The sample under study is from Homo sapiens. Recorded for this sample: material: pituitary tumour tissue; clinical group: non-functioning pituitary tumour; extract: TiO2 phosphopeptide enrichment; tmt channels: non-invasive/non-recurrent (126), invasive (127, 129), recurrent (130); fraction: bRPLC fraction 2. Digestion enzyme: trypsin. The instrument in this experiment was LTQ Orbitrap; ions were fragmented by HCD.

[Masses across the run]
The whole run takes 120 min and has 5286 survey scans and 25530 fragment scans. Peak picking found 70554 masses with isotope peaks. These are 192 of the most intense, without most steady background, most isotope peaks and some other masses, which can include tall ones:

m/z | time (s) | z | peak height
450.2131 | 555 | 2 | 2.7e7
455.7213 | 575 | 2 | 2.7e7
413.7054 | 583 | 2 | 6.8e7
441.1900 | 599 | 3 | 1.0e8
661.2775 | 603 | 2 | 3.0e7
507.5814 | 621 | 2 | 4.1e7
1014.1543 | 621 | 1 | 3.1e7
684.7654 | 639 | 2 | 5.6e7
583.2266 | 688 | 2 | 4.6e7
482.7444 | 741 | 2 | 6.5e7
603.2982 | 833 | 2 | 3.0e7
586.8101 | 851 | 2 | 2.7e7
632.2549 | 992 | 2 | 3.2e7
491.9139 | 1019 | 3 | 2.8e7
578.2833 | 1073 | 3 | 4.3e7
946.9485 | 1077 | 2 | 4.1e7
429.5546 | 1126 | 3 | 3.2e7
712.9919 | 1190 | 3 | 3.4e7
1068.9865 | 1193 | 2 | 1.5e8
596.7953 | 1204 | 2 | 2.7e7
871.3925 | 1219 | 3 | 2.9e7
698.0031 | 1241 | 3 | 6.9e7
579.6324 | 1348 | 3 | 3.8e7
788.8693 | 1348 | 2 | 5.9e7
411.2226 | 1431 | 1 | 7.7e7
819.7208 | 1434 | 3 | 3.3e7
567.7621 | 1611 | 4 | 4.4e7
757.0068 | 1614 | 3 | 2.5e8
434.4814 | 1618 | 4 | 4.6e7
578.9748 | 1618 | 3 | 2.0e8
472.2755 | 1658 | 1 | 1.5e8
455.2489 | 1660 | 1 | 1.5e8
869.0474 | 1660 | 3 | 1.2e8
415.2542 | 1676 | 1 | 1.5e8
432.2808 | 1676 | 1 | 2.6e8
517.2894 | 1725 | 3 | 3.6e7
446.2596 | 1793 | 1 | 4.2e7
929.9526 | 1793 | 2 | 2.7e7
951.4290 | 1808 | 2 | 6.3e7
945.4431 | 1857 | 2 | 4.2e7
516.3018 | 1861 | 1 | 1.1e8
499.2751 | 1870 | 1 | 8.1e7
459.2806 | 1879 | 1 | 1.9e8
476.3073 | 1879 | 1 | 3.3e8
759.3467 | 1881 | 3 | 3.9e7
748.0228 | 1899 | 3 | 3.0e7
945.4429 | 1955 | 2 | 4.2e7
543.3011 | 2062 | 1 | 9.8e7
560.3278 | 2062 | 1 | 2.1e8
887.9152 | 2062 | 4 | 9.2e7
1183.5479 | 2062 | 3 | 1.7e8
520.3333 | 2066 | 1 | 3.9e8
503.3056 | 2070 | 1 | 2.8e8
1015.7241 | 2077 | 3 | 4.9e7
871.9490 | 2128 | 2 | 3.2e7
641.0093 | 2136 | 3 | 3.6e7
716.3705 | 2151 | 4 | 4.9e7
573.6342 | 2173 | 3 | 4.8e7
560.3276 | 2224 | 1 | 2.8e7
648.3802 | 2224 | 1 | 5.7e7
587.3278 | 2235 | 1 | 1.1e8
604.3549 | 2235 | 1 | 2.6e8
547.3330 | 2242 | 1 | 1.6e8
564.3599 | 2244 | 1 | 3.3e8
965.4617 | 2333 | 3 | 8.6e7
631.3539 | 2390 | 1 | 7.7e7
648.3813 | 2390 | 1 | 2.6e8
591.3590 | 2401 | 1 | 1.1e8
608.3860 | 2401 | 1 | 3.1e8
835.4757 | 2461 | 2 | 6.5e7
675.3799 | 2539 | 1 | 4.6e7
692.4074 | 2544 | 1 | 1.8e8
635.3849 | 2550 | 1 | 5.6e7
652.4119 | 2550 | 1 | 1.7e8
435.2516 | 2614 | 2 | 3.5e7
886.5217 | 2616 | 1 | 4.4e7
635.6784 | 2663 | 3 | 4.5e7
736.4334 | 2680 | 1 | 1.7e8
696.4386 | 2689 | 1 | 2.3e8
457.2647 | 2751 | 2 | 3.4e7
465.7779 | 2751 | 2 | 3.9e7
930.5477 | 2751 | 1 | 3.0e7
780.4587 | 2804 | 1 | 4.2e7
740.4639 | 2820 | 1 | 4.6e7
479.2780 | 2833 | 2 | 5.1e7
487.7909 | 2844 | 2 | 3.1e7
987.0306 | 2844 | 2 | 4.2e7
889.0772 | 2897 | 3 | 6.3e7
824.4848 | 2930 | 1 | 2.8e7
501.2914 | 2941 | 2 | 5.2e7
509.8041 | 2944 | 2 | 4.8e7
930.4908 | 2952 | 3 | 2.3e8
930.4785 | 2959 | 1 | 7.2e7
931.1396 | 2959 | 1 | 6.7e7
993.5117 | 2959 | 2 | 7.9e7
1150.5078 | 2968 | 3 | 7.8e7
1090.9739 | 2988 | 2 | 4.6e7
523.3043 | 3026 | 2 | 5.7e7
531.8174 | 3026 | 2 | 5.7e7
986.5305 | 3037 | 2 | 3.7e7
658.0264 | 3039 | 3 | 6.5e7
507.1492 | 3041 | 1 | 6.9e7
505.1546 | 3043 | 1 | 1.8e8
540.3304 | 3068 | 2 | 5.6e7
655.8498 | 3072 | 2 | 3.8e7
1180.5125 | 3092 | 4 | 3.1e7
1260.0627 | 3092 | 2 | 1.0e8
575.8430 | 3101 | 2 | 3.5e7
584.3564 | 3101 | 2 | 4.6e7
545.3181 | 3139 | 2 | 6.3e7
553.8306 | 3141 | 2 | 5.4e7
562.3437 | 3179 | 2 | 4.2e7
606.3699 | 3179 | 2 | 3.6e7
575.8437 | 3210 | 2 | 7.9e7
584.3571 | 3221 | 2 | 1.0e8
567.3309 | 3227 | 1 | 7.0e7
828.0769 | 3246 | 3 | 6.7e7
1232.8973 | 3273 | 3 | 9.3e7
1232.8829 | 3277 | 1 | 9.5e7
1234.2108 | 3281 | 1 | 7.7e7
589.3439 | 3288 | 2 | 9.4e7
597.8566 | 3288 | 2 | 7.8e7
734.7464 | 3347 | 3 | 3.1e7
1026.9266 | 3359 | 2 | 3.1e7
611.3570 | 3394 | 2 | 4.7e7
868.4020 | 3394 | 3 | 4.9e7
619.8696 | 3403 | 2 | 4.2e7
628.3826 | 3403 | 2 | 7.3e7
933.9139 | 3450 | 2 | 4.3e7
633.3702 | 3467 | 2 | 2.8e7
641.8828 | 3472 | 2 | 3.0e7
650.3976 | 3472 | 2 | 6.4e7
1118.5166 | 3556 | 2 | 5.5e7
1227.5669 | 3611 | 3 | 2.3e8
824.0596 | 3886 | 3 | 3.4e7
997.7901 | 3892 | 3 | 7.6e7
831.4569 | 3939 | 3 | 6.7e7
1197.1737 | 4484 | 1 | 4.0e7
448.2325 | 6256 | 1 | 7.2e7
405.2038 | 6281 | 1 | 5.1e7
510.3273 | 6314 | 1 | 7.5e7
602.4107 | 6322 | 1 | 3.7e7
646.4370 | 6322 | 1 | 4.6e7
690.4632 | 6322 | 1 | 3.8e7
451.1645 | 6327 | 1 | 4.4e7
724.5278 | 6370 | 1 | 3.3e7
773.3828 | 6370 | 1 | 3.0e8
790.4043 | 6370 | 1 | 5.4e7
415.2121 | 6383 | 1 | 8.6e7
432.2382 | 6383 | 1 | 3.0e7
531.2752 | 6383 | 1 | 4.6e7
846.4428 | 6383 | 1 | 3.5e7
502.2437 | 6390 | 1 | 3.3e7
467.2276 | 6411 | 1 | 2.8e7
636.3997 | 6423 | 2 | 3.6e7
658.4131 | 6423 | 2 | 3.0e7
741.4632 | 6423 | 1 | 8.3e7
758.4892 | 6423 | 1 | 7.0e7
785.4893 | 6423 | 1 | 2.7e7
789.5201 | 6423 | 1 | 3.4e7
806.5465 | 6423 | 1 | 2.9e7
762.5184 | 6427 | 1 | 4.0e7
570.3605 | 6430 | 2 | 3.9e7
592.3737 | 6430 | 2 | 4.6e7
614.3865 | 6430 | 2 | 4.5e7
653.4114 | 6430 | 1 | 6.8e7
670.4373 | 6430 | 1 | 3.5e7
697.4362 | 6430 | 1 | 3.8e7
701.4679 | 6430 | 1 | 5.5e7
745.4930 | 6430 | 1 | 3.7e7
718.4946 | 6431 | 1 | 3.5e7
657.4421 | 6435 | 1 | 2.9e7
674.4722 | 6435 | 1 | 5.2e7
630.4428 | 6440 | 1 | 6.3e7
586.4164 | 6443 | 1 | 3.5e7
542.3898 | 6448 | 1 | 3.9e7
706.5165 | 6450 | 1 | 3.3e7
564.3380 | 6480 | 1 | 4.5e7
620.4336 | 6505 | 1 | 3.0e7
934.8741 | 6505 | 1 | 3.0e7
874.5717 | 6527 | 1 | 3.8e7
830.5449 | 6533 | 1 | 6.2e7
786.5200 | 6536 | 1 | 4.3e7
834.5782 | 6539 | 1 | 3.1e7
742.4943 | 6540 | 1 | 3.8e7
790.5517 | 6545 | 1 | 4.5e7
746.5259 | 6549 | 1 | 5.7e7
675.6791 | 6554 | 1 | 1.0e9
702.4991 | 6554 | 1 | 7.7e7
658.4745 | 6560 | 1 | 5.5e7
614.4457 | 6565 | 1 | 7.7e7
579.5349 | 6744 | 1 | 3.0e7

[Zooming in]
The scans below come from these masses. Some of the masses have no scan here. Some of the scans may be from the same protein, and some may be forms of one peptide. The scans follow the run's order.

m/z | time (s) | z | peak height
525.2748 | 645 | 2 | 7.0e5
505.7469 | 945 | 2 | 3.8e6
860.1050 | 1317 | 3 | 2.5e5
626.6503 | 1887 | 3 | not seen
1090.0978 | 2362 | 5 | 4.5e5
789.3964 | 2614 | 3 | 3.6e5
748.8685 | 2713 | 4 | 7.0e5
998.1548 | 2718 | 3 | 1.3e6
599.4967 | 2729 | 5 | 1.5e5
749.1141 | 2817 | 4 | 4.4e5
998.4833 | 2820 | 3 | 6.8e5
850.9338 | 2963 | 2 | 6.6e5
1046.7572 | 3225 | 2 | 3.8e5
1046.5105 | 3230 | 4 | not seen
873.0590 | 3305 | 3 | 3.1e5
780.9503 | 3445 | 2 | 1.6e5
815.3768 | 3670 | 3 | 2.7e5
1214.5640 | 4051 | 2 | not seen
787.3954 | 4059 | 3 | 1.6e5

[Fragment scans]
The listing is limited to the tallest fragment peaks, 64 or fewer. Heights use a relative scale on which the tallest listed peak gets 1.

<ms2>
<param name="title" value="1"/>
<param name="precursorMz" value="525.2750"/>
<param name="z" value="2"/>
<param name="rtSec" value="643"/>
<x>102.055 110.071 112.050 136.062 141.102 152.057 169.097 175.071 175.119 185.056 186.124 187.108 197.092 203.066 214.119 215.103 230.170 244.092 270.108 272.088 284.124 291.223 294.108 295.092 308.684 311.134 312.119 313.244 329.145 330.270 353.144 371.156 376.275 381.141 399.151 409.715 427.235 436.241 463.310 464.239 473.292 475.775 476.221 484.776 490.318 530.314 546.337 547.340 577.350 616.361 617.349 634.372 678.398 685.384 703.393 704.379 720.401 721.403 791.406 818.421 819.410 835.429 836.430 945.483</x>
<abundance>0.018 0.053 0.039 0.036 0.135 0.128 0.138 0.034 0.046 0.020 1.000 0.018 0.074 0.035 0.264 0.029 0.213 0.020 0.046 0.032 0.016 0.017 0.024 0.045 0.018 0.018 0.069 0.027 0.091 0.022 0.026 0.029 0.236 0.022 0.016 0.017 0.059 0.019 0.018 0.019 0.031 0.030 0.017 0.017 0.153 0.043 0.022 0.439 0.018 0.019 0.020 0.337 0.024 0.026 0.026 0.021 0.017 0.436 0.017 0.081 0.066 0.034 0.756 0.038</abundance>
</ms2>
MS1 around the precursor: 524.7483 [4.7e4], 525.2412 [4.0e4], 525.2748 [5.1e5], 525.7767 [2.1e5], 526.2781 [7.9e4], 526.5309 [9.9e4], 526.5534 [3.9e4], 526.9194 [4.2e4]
Annotated peaks: 376.275 [y1 +K[TMT6plex]], 490.318 [y2 +N], 547.340 [y3 +G], 634.372 [y4 +S], 721.403 [y5 +S], 836.430 [y6 +D], 214.119 [b2 +NV], 329.145 [b3 +D], 473.292 [y2-NH3], 530.314 [y3-NH3], 616.361 [y4-H2O], 617.349 [y4-NH3], 308.684 [y4-H2O^2+], 703.393 [y5-H2O], 704.379 [y5-NH3], 818.421 [y6-H2O], 819.410 [y6-NH3], 409.715 [y6-H2O^2+], 197.092 [b2-NH3], 311.134 [b3-H2O], 312.119 [b3-NH3], 399.151 [b4-NH3], 186.124 [a2], 175.071 [int SS], 185.056 [int DS-H2O], 187.108 [int VD-CO], 203.066 [int DS], 215.103 [int VD], 230.170 [cleaved tag]
Plausible peptides:
  NVDSSGNK[TMT6plex] - 0.99

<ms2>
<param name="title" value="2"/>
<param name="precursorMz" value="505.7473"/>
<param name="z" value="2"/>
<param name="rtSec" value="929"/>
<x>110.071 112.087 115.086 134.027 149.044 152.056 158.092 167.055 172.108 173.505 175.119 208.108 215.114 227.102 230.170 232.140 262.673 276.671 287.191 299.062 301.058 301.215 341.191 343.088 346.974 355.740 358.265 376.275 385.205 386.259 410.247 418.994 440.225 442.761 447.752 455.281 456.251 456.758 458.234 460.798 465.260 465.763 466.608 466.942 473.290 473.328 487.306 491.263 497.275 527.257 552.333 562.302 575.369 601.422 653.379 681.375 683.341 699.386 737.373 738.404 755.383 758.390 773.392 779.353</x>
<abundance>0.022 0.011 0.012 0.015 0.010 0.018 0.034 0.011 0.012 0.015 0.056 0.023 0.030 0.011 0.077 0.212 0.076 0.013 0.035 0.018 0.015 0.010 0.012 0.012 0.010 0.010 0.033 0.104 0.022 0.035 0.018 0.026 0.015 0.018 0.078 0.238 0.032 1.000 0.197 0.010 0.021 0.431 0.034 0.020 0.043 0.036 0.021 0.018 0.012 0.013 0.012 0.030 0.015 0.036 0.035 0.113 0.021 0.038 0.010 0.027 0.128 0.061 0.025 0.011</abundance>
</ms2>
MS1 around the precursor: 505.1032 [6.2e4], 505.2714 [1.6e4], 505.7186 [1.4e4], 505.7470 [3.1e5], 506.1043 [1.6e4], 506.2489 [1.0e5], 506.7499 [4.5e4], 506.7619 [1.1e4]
Annotated peaks: 175.119 [y1 +R], 232.140 [y2 +G], 458.234 [y4 +PE], 287.191 [b1 +[TMT6plex]-G], 386.259 [b2 +V], 779.353 [b5 +S[Phospho]PE], 158.092 [y1-NH3], 215.114 [y2-NH3], 440.225 [y4-H2O], 527.257 [y5-H3PO4], 455.281 [b3-H3PO4], 552.333 [b4-H3PO4], 681.375 [b5-H3PO4], 738.404 [b6-H3PO4], 358.265 [a2], 456.758 [p-H3PO4^2+], 227.102 [int PE], 112.087 [imm R-NH3], 230.170 [cleaved tag]
Plausible peptides:
  [TMT6plex]-GVS[Phospho]PEGR - 0.99

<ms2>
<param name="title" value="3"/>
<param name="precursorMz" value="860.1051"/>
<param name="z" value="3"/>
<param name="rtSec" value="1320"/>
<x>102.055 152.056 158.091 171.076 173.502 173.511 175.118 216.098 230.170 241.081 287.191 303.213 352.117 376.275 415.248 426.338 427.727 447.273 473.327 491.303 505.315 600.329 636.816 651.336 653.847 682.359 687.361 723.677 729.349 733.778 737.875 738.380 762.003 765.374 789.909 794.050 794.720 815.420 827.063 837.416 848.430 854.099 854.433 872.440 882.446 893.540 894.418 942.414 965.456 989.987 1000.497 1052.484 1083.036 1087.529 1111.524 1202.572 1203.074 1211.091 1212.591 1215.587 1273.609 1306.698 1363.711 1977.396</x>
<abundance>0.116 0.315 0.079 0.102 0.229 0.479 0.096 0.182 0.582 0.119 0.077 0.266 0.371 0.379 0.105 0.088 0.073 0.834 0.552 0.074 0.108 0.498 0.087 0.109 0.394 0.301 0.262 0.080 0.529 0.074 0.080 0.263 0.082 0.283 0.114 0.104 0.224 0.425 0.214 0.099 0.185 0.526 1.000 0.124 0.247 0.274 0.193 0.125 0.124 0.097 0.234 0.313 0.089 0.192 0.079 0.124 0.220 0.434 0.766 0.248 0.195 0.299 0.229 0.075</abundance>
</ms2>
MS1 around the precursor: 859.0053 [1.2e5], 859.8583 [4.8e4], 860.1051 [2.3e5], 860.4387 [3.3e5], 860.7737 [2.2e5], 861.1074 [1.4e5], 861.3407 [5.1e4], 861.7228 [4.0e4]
Annotated peaks: 376.275 [y1 +K[TMT6plex]], 473.327 [y2 +P], 893.540 [y5 +TYR], 447.273 [y5^2+], 1306.698 [y10], 653.847 [y10^2+], 1363.711 [y11 +G], 682.359 [y11^2+], 789.909 [y13^2+ +SQ], 882.446 [y15^2+ +GQ], 989.987 [y17^2+ +SQ], 287.191 [b1 +[TMT6plex]-G], 415.248 [b2 +Q], 600.329 [b4 +GQ], 687.361 [b5 +S], 815.420 [b6 +Q], 872.440 [b7 +G], 1000.497 [b8 +Q], 1087.529 [b9 +S], 1215.587 [b10 +Q], 737.875 [y12-NH3^2+], 854.099 [p-H2O^3+], 854.433 [p-NH3^3+], 216.098 [int QS], 230.170 [cleaved tag]
Plausible peptides:
  [TMT6plex]-GQGQSQGQSQGPGSGDTYRPK[TMT6plex] - 0.99

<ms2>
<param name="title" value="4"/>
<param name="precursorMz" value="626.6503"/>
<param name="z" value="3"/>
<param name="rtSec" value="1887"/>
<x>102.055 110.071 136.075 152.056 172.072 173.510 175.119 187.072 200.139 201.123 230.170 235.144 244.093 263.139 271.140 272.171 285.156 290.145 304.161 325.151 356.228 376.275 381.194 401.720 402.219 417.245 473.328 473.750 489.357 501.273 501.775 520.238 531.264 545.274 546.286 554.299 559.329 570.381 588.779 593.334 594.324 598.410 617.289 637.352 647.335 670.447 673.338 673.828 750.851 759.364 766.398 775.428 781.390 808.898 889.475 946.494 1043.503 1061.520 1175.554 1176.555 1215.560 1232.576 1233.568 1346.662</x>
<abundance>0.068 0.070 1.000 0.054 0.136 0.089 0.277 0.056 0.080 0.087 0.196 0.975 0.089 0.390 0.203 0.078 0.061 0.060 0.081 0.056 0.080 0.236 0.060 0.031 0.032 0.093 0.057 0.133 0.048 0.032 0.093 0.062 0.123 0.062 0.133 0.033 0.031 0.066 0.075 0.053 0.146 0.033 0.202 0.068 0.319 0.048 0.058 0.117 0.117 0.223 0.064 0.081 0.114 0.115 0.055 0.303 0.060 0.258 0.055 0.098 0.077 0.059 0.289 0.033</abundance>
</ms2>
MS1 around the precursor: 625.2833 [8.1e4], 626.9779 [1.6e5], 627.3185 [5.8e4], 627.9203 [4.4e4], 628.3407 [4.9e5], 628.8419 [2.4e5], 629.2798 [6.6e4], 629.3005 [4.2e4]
Annotated peaks: 175.119 [y1 +R], 1061.520 [y9], 531.264 [y9^2+], 1176.555 [y10 +D], 588.779 [y10^2+], 1233.568 [y11 +G], 617.289 [y11^2+], 545.274 [b9^2+], 1043.503 [y9-H2O], 1215.560 [y11-H2O], 230.170 [cleaved tag]
Plausible peptides:
  [Acetyl]-K[TMT6plex]ASSGDQGSPPC[Carbamidomethyl]FLR - 0.90

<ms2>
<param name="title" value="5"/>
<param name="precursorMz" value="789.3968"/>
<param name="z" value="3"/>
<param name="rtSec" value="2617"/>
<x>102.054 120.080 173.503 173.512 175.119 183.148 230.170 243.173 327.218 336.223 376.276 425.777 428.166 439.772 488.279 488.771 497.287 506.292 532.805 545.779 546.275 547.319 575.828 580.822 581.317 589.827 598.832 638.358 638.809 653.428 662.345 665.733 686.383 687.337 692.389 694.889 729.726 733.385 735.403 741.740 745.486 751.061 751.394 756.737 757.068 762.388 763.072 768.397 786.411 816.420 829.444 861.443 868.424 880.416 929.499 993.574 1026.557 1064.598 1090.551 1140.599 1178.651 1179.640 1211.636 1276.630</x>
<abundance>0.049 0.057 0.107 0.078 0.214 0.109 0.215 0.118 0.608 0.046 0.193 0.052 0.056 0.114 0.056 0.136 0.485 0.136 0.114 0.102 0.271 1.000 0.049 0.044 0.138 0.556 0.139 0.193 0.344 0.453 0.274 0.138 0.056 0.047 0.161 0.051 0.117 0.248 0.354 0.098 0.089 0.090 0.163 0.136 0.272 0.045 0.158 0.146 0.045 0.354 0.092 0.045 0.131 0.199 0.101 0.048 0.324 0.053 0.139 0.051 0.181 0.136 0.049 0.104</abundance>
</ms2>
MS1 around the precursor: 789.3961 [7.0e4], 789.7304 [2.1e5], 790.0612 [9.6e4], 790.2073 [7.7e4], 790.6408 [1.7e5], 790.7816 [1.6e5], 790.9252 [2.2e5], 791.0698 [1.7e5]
Annotated peaks: 175.119 [y1 +R], 547.319 [y5], 662.345 [y6 +N[Deamidated]], 733.385 [y7 +A], 880.416 [y8 +M[Oxidation]], 1090.551 [y10 +PL], 545.779 [y10^2+], 243.173 [b2^2+ +[TMT6plex]-VR], 546.275 [b7^2+], 1276.630 [b9 +AN], 638.809 [b9^2+], 687.337 [b10^2+ +P], 816.420 [y8-CH4SO], 929.499 [y9-CH4SO], 1026.557 [y10-CH4SO], 1140.599 [y11-CH4SO], 1211.636 [y12-CH4SO], 653.428 [b4-H3PO4], 327.218 [b4-H3PO4^2+], 439.772 [b6-H3PO4^2+], 993.574 [b7-H3PO4], 497.287 [b7-H3PO4^2+], 1064.598 [b8-H3PO4], 532.805 [b8-H3PO4^2+], 1178.651 [b9-H3PO4], 589.827 [b9-H3PO4^2+], 638.358 [b10-H3PO4^2+], 694.889 [b11-H3PO4^2+], 861.443 [b14-H3PO4^2+], 756.737 [p-H3PO4^3+], 230.170 [cleaved tag], 757.068 [p-H3PO4^3+ iso1]
Plausible peptides:
  [TMT6plex]-VRVS[Phospho]PQDANPLM[Oxidation]AN[Deamidated]GTLTR - 0.90

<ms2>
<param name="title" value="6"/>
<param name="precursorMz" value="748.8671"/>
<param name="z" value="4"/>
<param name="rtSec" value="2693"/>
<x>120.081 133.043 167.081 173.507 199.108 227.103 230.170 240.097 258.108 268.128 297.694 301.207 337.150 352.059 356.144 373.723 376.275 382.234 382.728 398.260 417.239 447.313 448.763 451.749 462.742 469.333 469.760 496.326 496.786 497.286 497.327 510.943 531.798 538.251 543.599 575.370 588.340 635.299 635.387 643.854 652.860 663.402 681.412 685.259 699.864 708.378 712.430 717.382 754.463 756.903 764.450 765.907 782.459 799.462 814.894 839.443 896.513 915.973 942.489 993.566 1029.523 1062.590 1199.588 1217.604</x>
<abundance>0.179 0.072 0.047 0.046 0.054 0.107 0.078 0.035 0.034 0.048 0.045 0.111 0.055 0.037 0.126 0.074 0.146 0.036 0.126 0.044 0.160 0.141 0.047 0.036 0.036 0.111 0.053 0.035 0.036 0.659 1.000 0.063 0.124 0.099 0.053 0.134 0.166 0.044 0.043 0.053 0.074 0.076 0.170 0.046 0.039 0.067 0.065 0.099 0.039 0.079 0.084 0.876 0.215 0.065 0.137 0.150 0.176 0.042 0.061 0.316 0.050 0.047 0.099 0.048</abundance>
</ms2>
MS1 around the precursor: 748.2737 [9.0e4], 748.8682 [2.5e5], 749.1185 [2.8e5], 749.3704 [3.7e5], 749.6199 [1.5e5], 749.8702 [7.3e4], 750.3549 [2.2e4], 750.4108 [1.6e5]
Annotated peaks: 376.275 [y1 +K[TMT6plex]], 447.313 [y2 +A], 575.370 [y3 +Q], 712.430 [y4 +H], 799.462 [y5 +S], 896.513 [y6 +P], 448.763 [y6^2+], 993.566 [y7 +P], 497.286 [y7^2+], 814.894 [y12^2+], 543.599 [y12^3+], 301.207 [b1 +[TMT6plex]-A], 398.260 [b2 +P], 497.327 [b3 +V], 681.412 [b5 +PS], 782.459 [b6 +T], 942.489 [b7 +C[Carbamidomethyl]], 1029.523 [b8 +S], 1217.604 [b10 +ST], 1062.590 [y8-H3PO4], 531.798 [y8-H3PO4^2+], 588.340 [y9-H3PO4^2+], 652.860 [y10-H3PO4^2+], 717.382 [y11-H3PO4^2+], 765.907 [y12-H3PO4^2+], 839.443 [y13-H3PO4^2+], 663.402 [b5-H2O], 764.450 [b6-H2O], 1199.588 [b10-H2O], 469.333 [a3], 754.463 [a6], 199.108 [int PE-CO], 227.103 [int PE], 356.144 [int PEE], 120.081 [imm F], 133.043 [imm C(cam)], 230.170 [cleaved tag]
Plausible peptides:
  [TMT6plex]-APVPSTC[Carbamidomethyl]SSTFPEELS[Phospho]PPSHQAK[TMT6plex] - 0.99

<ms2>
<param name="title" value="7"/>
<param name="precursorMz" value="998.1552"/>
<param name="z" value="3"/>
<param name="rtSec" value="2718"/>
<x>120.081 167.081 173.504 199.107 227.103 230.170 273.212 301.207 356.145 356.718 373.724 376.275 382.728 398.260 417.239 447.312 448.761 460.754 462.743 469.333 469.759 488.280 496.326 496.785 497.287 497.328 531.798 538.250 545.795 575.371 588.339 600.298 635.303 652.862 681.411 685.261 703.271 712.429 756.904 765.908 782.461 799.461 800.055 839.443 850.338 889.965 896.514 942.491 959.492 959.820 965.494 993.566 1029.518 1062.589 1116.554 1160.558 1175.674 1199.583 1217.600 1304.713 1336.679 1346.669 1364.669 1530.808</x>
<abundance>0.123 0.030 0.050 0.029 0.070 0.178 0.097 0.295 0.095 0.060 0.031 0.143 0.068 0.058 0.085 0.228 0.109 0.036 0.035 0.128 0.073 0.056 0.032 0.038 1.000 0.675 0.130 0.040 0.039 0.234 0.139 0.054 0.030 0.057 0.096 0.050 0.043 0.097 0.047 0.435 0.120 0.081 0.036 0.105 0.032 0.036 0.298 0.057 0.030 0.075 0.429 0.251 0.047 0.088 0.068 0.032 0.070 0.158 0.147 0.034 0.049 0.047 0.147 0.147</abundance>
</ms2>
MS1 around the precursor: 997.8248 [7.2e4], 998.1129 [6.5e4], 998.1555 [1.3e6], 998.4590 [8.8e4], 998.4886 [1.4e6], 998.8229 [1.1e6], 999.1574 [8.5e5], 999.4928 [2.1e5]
The same neutral mass as scan 6, at another charge and at about the same time. Shared peaks include that scan's y2, y3, y4, y5, y6, y6^2+, y7 and y7^2+.
Annotated peaks: 376.275 [y1 +K[TMT6plex]], 447.312 [y2 +A], 575.371 [y3 +Q], 712.429 [y4 +H], 356.718 [y4^2+], 799.461 [y5 +S], 896.514 [y6 +P], 448.761 [y6^2+], 993.566 [y7 +P], 497.287 [y7^2+], 1160.558 [y8 +S[Phospho]], 301.207 [b1 +[TMT6plex]-A], 398.260 [b2 +P], 497.328 [b3 +V], 681.411 [b5 +PS], 782.461 [b6 +T], 942.491 [b7 +C[Carbamidomethyl]], 1029.518 [b8 +S], 1116.554 [b9 +S], 1217.600 [b10 +T], 1364.669 [b11 +F], 488.280 [y7-H2O^2+], 1062.589 [y8-H3PO4], 531.798 [y8-H3PO4^2+], 1175.674 [y9-H3PO4], 588.339 [y9-H3PO4^2+], 1304.713 [y10-H3PO4], 652.862 [y10-H3PO4^2+], 1530.808 [y12-H3PO4], 765.908 [y12-H3PO4^2+], 839.443 [y13-H3PO4^2+], 889.965 [y14-H3PO4^2+], 1199.583 [b10-H2O], 1346.669 [b11-H2O], 273.212 [a1], 469.333 [a3], 1336.679 [a11], 965.494 [p-H3PO4^3+], 199.107 [int PE-CO], 227.103 [int PE], 356.145 [int PEE], 120.081 [imm F], 230.170 [cleaved tag]
Plausible peptides:
  [TMT6plex]-APVPSTC[Carbamidomethyl]SSTFPEELS[Phospho]PPSHQAK[TMT6plex] - 0.99

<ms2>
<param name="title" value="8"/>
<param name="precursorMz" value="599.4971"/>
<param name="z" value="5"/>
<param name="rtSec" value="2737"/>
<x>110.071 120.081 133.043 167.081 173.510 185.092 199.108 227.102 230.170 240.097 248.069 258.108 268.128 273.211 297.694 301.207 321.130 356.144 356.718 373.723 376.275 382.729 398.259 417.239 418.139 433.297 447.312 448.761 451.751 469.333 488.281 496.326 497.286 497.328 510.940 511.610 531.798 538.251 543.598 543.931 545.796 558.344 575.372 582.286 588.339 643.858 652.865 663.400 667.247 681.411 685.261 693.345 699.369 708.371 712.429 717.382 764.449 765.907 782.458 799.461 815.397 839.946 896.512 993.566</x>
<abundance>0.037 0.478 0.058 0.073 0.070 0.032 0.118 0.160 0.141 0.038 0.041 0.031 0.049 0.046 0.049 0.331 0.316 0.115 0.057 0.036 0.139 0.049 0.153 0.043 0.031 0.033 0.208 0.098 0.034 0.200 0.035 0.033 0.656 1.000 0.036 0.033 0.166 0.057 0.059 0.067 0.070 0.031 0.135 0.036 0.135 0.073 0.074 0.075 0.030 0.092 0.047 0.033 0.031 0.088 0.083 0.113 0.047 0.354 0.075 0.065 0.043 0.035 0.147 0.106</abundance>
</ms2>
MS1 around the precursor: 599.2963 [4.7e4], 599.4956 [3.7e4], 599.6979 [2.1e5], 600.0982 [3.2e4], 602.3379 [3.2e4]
Annotated peaks: 376.275 [y1 +K[TMT6plex]], 447.312 [y2 +A], 575.372 [y3 +Q], 712.429 [y4 +H], 356.718 [y4^2+], 799.461 [y5 +S], 896.512 [y6 +P], 448.761 [y6^2+], 993.566 [y7 +P], 497.286 [y7^2+], 543.598 [y12^3+], 301.207 [b1 +[TMT6plex]-A], 398.259 [b2 +P], 497.328 [b3 +V], 681.411 [b5 +PS], 782.458 [b6 +T], 558.344 [y3-NH3], 488.281 [y7-H2O^2+], 531.798 [y8-H3PO4^2+], 588.339 [y9-H3PO4^2+], 652.865 [y10-H3PO4^2+], 717.382 [y11-H3PO4^2+], 765.907 [y12-H3PO4^2+], 663.400 [b5-H2O], 764.449 [b6-H2O], 273.211 [a1], 469.333 [a3], 167.081 [int PS-H2O], 185.092 [int PS], 199.108 [int PE-CO], 227.102 [int PE], 248.069 [int C[Carbamidomethyl]S], 356.144 [int PEE], 110.071 [imm H], 120.081 [imm F], 133.043 [imm C(cam)], 230.170 [cleaved tag], 543.931 [y12^3+ iso1]
Plausible peptides:
  [TMT6plex]-APVPSTC[Carbamidomethyl]SSTFPEELS[Phospho]PPSHQAK[TMT6plex] at M+1 - 0.99

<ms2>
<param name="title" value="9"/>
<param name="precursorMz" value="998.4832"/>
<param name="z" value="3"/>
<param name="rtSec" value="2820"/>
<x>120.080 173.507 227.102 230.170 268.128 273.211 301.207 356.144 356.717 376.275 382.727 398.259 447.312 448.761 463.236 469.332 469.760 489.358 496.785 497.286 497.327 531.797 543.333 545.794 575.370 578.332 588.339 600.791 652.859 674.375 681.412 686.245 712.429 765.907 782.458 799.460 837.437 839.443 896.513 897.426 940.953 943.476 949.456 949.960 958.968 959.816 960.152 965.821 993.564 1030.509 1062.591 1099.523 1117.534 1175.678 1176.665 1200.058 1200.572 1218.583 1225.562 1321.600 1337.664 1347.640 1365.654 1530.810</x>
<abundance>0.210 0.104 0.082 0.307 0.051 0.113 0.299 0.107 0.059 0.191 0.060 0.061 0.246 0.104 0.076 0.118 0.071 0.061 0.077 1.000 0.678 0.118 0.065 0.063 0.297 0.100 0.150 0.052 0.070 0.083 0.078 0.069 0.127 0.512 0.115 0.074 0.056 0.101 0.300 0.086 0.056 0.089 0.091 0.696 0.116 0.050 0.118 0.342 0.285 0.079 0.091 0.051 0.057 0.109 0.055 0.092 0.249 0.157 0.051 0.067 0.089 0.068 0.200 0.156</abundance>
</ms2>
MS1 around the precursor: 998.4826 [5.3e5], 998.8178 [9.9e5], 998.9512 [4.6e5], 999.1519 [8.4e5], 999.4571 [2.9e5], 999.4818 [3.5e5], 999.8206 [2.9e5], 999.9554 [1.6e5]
Annotated peaks: 376.275 [y1 +K[TMT6plex]], 447.312 [y2 +A], 575.370 [y3 +Q], 712.429 [y4 +H], 356.717 [y4^2+], 799.460 [y5 +S], 896.513 [y6 +P], 448.761 [y6^2+], 993.564 [y7 +P], 497.286 [y7^2+], 301.207 [b1 +[TMT6plex]-A], 398.259 [b2 +P], 497.327 [b3 +V], 681.412 [b5 +PS], 782.458 [b6 +T], 1062.591 [y8-H3PO4], 531.797 [y8-H3PO4^2+], 1175.678 [y9-H3PO4], 588.339 [y9-H3PO4^2+], 652.859 [y10-H3PO4^2+], 1530.810 [y12-H3PO4], 765.907 [y12-H3PO4^2+], 839.443 [y13-H3PO4^2+], 273.211 [a1], 469.332 [a3], 227.102 [int PE], 356.144 [int PEE], 120.080 [imm F], 230.170 [cleaved tag]
Plausible peptides:
  [TMT6plex]-APVPSTC[Carbamidomethyl]SSTFPEELS[Phospho]PPSHQAK[TMT6plex] at M+1 - 0.90

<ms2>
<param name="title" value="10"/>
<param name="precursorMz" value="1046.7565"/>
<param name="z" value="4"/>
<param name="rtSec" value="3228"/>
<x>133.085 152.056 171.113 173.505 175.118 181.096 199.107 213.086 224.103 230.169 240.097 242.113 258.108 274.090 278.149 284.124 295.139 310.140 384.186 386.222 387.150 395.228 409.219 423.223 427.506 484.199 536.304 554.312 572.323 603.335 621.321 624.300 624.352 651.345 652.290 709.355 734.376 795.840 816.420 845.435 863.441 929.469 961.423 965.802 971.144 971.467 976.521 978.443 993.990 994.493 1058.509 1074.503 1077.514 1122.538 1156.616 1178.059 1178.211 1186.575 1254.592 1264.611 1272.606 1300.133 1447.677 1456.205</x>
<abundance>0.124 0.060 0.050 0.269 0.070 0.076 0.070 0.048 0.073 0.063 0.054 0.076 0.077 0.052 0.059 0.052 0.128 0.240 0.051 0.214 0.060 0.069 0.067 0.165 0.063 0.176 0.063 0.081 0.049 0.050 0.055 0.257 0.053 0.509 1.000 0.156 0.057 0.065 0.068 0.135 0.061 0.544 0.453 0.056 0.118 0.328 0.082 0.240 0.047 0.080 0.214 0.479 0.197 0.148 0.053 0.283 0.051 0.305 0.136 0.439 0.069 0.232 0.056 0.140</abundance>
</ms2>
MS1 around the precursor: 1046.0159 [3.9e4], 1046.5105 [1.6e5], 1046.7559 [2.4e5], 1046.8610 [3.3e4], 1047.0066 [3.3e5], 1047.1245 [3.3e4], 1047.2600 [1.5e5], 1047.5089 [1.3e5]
Annotated peaks: 175.118 [y1 +R], 409.219 [y3 +FS], 651.345 [y5 +LE], 709.355 [y12^2+], 816.420 [y14^2+ +TI], 929.469 [y16^2+ +PE], 993.990 [y17^2+ +E], 1058.509 [y18^2+ +E], 1122.538 [y19^2+ +Q], 1186.575 [y20^2+ +Q], 1264.611 [y22^2+ +GV], 1300.133 [y23^2+ +A], 1456.205 [y27^2+], 971.144 [y27^3+], 484.199 [b2 +[TMT6plex]-SS[Phospho]], 652.290 [b4 +PA], 961.423 [b7 +PPD], 1074.503 [b8 +L], 1272.606 [b10 +PT], 1178.059 [y20-NH3^2+], 386.222 [b2-H3PO4], 554.312 [b4-H3PO4], 863.441 [b7-H3PO4], 976.521 [b8-H3PO4], 1254.592 [b10-H2O], 171.113 [int PT-CO], 181.096 [int PT-H2O], 199.107 [int PT], 213.086 [int PD], 224.103 [int PGS-H2O], 240.097 [int QE-H2O], 242.113 [int PGS], 258.108 [int QE], 284.124 [int PAD], 310.140 [int PPD], 384.186 [int PGSAA], 387.150 [int QEE], 423.223 [int PPDL], 621.321 [int PPDLPT], 230.169 [cleaved tag], 994.493 [y17^2+ iso1]
Plausible peptides:
  [TMT6plex]-SS[Phospho]PAPPDLPTPGSAAGVQQEEPETIPERTPADLEFSR at M+1 - 0.55
  [TMT6plex]-S[Phospho]SPAPPDLPTPGSAAGVQQEEPETIPERTPADLEFSR at M+1 - 0.35
Too few site-determining ions to place the modification firmly.

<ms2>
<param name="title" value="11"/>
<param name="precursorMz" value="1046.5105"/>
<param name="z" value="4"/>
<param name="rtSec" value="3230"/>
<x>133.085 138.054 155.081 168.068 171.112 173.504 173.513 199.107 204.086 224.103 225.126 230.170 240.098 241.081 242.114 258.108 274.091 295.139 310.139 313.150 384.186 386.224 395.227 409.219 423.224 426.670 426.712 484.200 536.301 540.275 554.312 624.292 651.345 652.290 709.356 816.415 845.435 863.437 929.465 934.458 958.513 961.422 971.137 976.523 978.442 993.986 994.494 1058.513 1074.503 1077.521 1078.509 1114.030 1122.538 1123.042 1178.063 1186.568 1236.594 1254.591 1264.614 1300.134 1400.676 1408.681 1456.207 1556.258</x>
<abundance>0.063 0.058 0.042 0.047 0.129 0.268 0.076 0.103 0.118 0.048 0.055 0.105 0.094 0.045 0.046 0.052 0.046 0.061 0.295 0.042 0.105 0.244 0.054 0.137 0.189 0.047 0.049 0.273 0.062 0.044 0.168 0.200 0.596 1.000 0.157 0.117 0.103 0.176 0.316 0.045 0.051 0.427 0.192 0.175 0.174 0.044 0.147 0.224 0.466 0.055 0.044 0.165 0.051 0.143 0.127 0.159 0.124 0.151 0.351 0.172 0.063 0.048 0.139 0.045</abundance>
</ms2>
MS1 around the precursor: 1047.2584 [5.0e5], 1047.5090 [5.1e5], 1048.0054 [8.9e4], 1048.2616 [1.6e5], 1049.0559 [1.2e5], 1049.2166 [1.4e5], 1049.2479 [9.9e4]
Annotated peaks: 409.219 [y3 +FSR], 651.345 [y5 +LE], 934.458 [y8 +PAD], 709.356 [y12^2+], 816.415 [y14^2+ +TI], 929.465 [y16^2+ +PE], 993.986 [y17^2+ +E], 1058.513 [y18^2+ +E], 1122.538 [y19^2+ +Q], 1186.568 [y20^2+ +Q], 1264.614 [y22^2+ +GV], 1300.134 [y23^2+ +A], 1456.207 [y27^2+], 971.137 [y27^3+], 484.200 [b2 +[TMT6plex]-SS[Phospho]], 652.290 [b4 +PA], 961.422 [b7 +PPD], 1074.503 [b8 +L], 1400.676 [y12-NH3], 1114.030 [y19-NH3^2+], 1178.063 [y20-NH3^2+], 386.224 [b2-H3PO4], 554.312 [b4-H3PO4], 863.437 [b7-H3PO4], 976.523 [b8-H3PO4], 1254.591 [b10-H2O], 624.292 [a4], 155.081 [int PG], 171.112 [int PT-CO], 199.107 [int PT], 224.103 [int PGS-H2O], 240.098 [int QE-H2O], 242.114 [int PGS], 258.108 [int QE], 310.139 [int PPD], 313.150 [int PGSA], 384.186 [int PGSAA], 423.224 [int PPDL], 230.170 [cleaved tag]
Plausible peptides:
  [TMT6plex]-SS[Phospho]PAPPDLPTPGSAAGVQQEEPETIPERTPADLEFSR - 0.60
  [TMT6plex]-S[Phospho]SPAPPDLPTPGSAAGVQQEEPETIPERTPADLEFSR - 0.30
Too few site-determining ions to place the modification firmly.

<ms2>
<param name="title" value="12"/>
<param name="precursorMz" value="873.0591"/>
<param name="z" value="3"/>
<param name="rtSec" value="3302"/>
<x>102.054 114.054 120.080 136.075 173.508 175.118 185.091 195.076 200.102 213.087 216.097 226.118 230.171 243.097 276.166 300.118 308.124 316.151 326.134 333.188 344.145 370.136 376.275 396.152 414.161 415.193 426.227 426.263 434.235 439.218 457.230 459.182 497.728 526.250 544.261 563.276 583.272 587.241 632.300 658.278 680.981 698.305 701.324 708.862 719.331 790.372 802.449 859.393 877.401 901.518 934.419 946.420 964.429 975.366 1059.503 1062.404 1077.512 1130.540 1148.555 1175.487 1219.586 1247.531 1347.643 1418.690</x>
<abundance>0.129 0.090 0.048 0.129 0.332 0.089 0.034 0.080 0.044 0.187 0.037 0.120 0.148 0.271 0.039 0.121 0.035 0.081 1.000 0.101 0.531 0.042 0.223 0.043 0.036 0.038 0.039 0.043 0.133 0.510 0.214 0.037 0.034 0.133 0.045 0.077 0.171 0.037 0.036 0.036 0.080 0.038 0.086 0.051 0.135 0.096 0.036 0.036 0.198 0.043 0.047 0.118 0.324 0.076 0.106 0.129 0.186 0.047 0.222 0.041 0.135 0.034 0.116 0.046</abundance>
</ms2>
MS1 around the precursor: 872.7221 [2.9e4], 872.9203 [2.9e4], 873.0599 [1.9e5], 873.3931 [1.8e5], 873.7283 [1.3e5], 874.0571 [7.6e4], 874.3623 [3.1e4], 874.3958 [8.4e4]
Annotated peaks: 175.118 [y1 +R], 276.166 [y2 +T], 333.188 [y3 +G], 434.235 [y4 +T], 563.276 [y5 +E], 975.366 [y9], 1062.404 [y10 +S], 1175.487 [y11 +L], 114.054 [b1 +[Acetyl]-A], 243.097 [b2 +E], 344.145 [b3 +T], 457.230 [b4 +L], 544.261 [b5 +S], 632.300 [y6-H3PO4], 719.331 [y7-H3PO4], 790.372 [y8-H3PO4], 877.401 [y9-H3PO4], 964.429 [y10-H3PO4], 1077.512 [y11-H3PO4], 1148.555 [y12-H3PO4], 1219.586 [y13-H3PO4], 1347.643 [y15-H3PO4], 1418.690 [y16-H3PO4], 326.134 [b3-H2O], 439.218 [b4-H2O], 526.250 [b5-H2O], 583.272 [b6-H2O], 316.151 [a3], 200.102 [int GAA], 216.097 [int SGA], 102.054 [imm E]
Plausible peptides:
  [Acetyl]-AETLSGLGDSGAAGAAALSSASS[Phospho]ETGTR - 0.75
  [Acetyl]-AETLSGLGDSGAAGAAALSSAS[Phospho]SETGTR - 0.25
Too few site-determining ions to place the modification firmly.

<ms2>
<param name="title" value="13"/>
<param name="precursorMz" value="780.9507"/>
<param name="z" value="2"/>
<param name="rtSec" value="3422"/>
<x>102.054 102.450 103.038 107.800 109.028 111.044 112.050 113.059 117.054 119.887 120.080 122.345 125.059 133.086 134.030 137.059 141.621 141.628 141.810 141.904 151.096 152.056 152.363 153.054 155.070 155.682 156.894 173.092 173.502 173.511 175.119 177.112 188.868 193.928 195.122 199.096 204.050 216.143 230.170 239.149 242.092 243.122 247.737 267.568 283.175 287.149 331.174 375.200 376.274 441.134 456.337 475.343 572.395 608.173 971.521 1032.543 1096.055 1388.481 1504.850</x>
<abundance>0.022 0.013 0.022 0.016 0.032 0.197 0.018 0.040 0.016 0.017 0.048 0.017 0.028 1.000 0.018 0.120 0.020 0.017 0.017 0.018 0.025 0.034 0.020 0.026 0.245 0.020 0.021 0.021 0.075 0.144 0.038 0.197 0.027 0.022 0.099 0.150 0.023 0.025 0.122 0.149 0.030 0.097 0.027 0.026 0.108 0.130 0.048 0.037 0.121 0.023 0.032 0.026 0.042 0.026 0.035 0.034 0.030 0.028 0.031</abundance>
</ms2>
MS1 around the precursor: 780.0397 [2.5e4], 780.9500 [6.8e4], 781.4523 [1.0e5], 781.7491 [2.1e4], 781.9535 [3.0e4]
Annotated peaks: none
Plausible peptides: not identified

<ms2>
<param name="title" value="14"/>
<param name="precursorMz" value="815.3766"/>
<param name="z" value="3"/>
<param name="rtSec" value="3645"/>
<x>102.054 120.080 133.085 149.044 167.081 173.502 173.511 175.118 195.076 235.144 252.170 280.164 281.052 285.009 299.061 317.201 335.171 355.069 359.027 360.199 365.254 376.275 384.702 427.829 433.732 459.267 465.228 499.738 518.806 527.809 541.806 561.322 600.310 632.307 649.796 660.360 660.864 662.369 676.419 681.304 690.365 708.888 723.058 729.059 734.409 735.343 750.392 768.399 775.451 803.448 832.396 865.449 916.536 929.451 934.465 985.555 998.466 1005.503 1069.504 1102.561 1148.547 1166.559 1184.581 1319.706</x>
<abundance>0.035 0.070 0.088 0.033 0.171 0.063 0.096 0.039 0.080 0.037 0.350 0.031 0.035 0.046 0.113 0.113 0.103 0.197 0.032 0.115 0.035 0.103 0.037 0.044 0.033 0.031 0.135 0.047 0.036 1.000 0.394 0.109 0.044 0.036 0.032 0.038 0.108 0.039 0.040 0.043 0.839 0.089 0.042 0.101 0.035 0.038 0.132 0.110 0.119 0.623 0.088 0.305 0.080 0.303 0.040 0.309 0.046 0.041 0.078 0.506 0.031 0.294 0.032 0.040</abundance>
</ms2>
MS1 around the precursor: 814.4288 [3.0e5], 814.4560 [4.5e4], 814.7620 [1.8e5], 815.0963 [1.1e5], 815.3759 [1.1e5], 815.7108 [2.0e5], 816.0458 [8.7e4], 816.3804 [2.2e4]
Annotated peaks: 175.118 [y1 +R], 360.199 [y3 +GQ], 459.267 [y4 +V], 735.343 [y6 +EM[Oxidation]], 832.396 [y7 +P], 929.451 [y8 +P], 465.228 [y8^2+], 681.304 [y12^2+], 317.201 [b1 +[TMT6plex]-S], 561.322 [b3 +PF], 690.365 [b4 +E], 803.448 [b5 +I], 916.536 [b6 +I], 768.399 [y7-CH4SO], 865.449 [y8-CH4SO], 998.466 [y9-H3PO4], 499.738 [y9-H3PO4^2+], 1069.504 [y10-H3PO4], 1166.559 [y11-H3PO4], 632.307 [y12-H3PO4^2+], 985.555 [b7-H3PO4], 662.369 [a4], 775.451 [a5], 102.054 [imm E], 120.080 [imm F]
Plausible peptides:
  [TMT6plex]-SPFEIIS[Phospho]PPAS[Phospho]PPEM[Oxidation]VGQR - 0.99

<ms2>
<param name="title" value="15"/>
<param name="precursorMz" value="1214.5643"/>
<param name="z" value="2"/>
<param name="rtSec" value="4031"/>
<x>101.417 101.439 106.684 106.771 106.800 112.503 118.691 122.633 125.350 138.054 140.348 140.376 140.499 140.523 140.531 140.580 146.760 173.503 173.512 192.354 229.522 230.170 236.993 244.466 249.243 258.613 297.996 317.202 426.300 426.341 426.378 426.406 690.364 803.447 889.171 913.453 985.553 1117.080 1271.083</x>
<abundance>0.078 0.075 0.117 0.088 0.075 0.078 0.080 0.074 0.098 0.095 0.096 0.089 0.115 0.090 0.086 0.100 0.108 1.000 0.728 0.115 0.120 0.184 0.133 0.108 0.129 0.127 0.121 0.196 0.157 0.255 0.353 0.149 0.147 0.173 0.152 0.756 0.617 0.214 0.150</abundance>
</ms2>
Relative to scan 14, the neutral mass is about 15.99 Da lighter. The peaks in common include that scan's b1, b4 and b5. Shifted by that mass: that scan's y8 to 913.453.
Annotated peaks: 913.453 [y8], 317.202 [b1 +[TMT6plex]-S], 690.364 [b4 +PFE], 803.447 [b5 +I], 985.553 [b7-H3PO4], 230.170 [cleaved tag]
Plausible peptides:
  [TMT6plex]-SPFEIIS[Phospho]PPAS[Phospho]PPEMVGQR - 0.90

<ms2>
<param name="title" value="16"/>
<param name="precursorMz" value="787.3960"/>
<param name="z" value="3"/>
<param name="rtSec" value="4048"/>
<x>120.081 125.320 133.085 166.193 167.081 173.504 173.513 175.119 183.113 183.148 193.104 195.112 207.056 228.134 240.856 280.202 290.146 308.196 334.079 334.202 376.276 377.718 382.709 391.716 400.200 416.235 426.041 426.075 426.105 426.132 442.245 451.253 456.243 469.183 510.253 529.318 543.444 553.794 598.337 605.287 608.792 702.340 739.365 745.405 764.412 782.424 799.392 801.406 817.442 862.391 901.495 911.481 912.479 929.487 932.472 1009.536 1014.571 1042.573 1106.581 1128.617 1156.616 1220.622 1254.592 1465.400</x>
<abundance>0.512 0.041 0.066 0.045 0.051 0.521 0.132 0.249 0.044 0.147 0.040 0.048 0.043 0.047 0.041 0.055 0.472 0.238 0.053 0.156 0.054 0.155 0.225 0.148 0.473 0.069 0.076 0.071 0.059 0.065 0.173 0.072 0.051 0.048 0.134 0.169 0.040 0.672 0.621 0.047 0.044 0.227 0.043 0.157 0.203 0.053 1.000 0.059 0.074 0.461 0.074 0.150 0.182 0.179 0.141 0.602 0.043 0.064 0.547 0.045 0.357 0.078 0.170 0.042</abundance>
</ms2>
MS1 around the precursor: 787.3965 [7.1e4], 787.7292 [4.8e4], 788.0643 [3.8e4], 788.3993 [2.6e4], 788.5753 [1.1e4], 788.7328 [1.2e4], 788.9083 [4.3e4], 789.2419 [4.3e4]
Annotated peaks: 175.119 [y1 +R], 290.146 [y2 +D], 605.287 [y5 +SID], 702.340 [y6 +P], 799.392 [y7 +P], 400.200 [y7^2+], 912.479 [y8 +L], 1009.536 [y9 +P], 1106.581 [y10 +P], 553.794 [y10^2+], 1220.622 [y11 +N], 416.235 [b2 +[TMT6plex]-GE], 529.318 [b3 +L], 1254.592 [b9], 598.337 [b4-H3PO4], 782.424 [b6-H3PO4], 862.391 [b6-H2O], 929.487 [b7-H3PO4], 1042.573 [b8-H3PO4], 1156.616 [b9-H3PO4], 195.112 [int PP], 228.134 [int LN], 308.196 [int PPL], 510.253 [int PPSID], 120.081 [imm F]
Plausible peptides:
  [TMT6plex]-GELS[Phospho]PSFLNPPLPPSIDDR - 0.98

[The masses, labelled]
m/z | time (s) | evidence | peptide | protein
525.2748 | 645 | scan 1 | NVDSSGNK[TMT6plex] | SAFB
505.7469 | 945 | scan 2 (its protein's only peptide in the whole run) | [TMT6plex]-GVS[Phospho]PEGR | AJM1 (rests on one peptide)
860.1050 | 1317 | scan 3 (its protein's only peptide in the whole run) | [TMT6plex]-GQGQSQGQSQGPGSGDTYRPK[TMT6plex] | MAPK8IP1 (rests on one peptide)
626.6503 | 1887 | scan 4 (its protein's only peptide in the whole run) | [Acetyl]-K[TMT6plex]ASSGDQGSPPC[Carbamidomethyl]FLR | OBSL1 (rests on one peptide)
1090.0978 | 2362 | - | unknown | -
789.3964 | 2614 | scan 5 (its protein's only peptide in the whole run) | [TMT6plex]-VRVS[Phospho]PQDANPLM[Oxidation]AN[Deamidated]GTLTR | CTNND1 (rests on one peptide)
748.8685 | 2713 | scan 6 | [TMT6plex]-APVPSTC[Carbamidomethyl]SSTFPEELS[Phospho]PPSHQAK[TMT6plex] | NUMA1
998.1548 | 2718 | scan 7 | [TMT6plex]-APVPSTC[Carbamidomethyl]SSTFPEELS[Phospho]PPSHQAK[TMT6plex] | NUMA1
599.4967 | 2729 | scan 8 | [TMT6plex]-APVPSTC[Carbamidomethyl]SSTFPEELS[Phospho]PPSHQAK[TMT6plex] at M+1 | NUMA1
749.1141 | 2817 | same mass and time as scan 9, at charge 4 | [TMT6plex]-APVPSTC[Carbamidomethyl]SSTFPEELS[Phospho]PPSHQAK[TMT6plex] at M+1 | NUMA1
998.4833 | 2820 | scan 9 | [TMT6plex]-APVPSTC[Carbamidomethyl]SSTFPEELS[Phospho]PPSHQAK[TMT6plex] at M+1 | NUMA1
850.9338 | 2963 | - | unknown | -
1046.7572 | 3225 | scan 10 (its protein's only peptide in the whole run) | [TMT6plex]-SS[Phospho]PAPPDLPTPGSAAGVQQEEPETIPERTPADLEFSR at M+1 (site uncertain) | ZSCAN18 (rests on one peptide)
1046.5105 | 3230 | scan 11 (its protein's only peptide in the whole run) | [TMT6plex]-SS[Phospho]PAPPDLPTPGSAAGVQQEEPETIPERTPADLEFSR (site uncertain) | ZSCAN18 (rests on one peptide)
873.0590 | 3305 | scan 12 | [Acetyl]-AETLSGLGDSGAAGAAALSSASS[Phospho]ETGTR (site uncertain) | SAFB
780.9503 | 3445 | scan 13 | unknown | -
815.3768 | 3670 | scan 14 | [TMT6plex]-SPFEIIS[Phospho]PPAS[Phospho]PPEM[Oxidation]VGQR | MAP1A
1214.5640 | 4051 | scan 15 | [TMT6plex]-SPFEIIS[Phospho]PPAS[Phospho]PPEMVGQR | MAP1A
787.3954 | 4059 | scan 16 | [TMT6plex]-GELS[Phospho]PSFLNPPLPPSIDDR | MAP1A

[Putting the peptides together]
- Scans 1 and 12: 2 peptides of Scaffold attachment factor B1 (SAFB, Q15424). These scans cover residues 2-29 and 47-54 of its 915 residues.
- Scans 14, 15 and 16: 2 peptides of Microtubule-associated protein 1A (MAP1A, P78559). These scans cover residues 1791-1809 and 2446-2464 of its 2803 residues.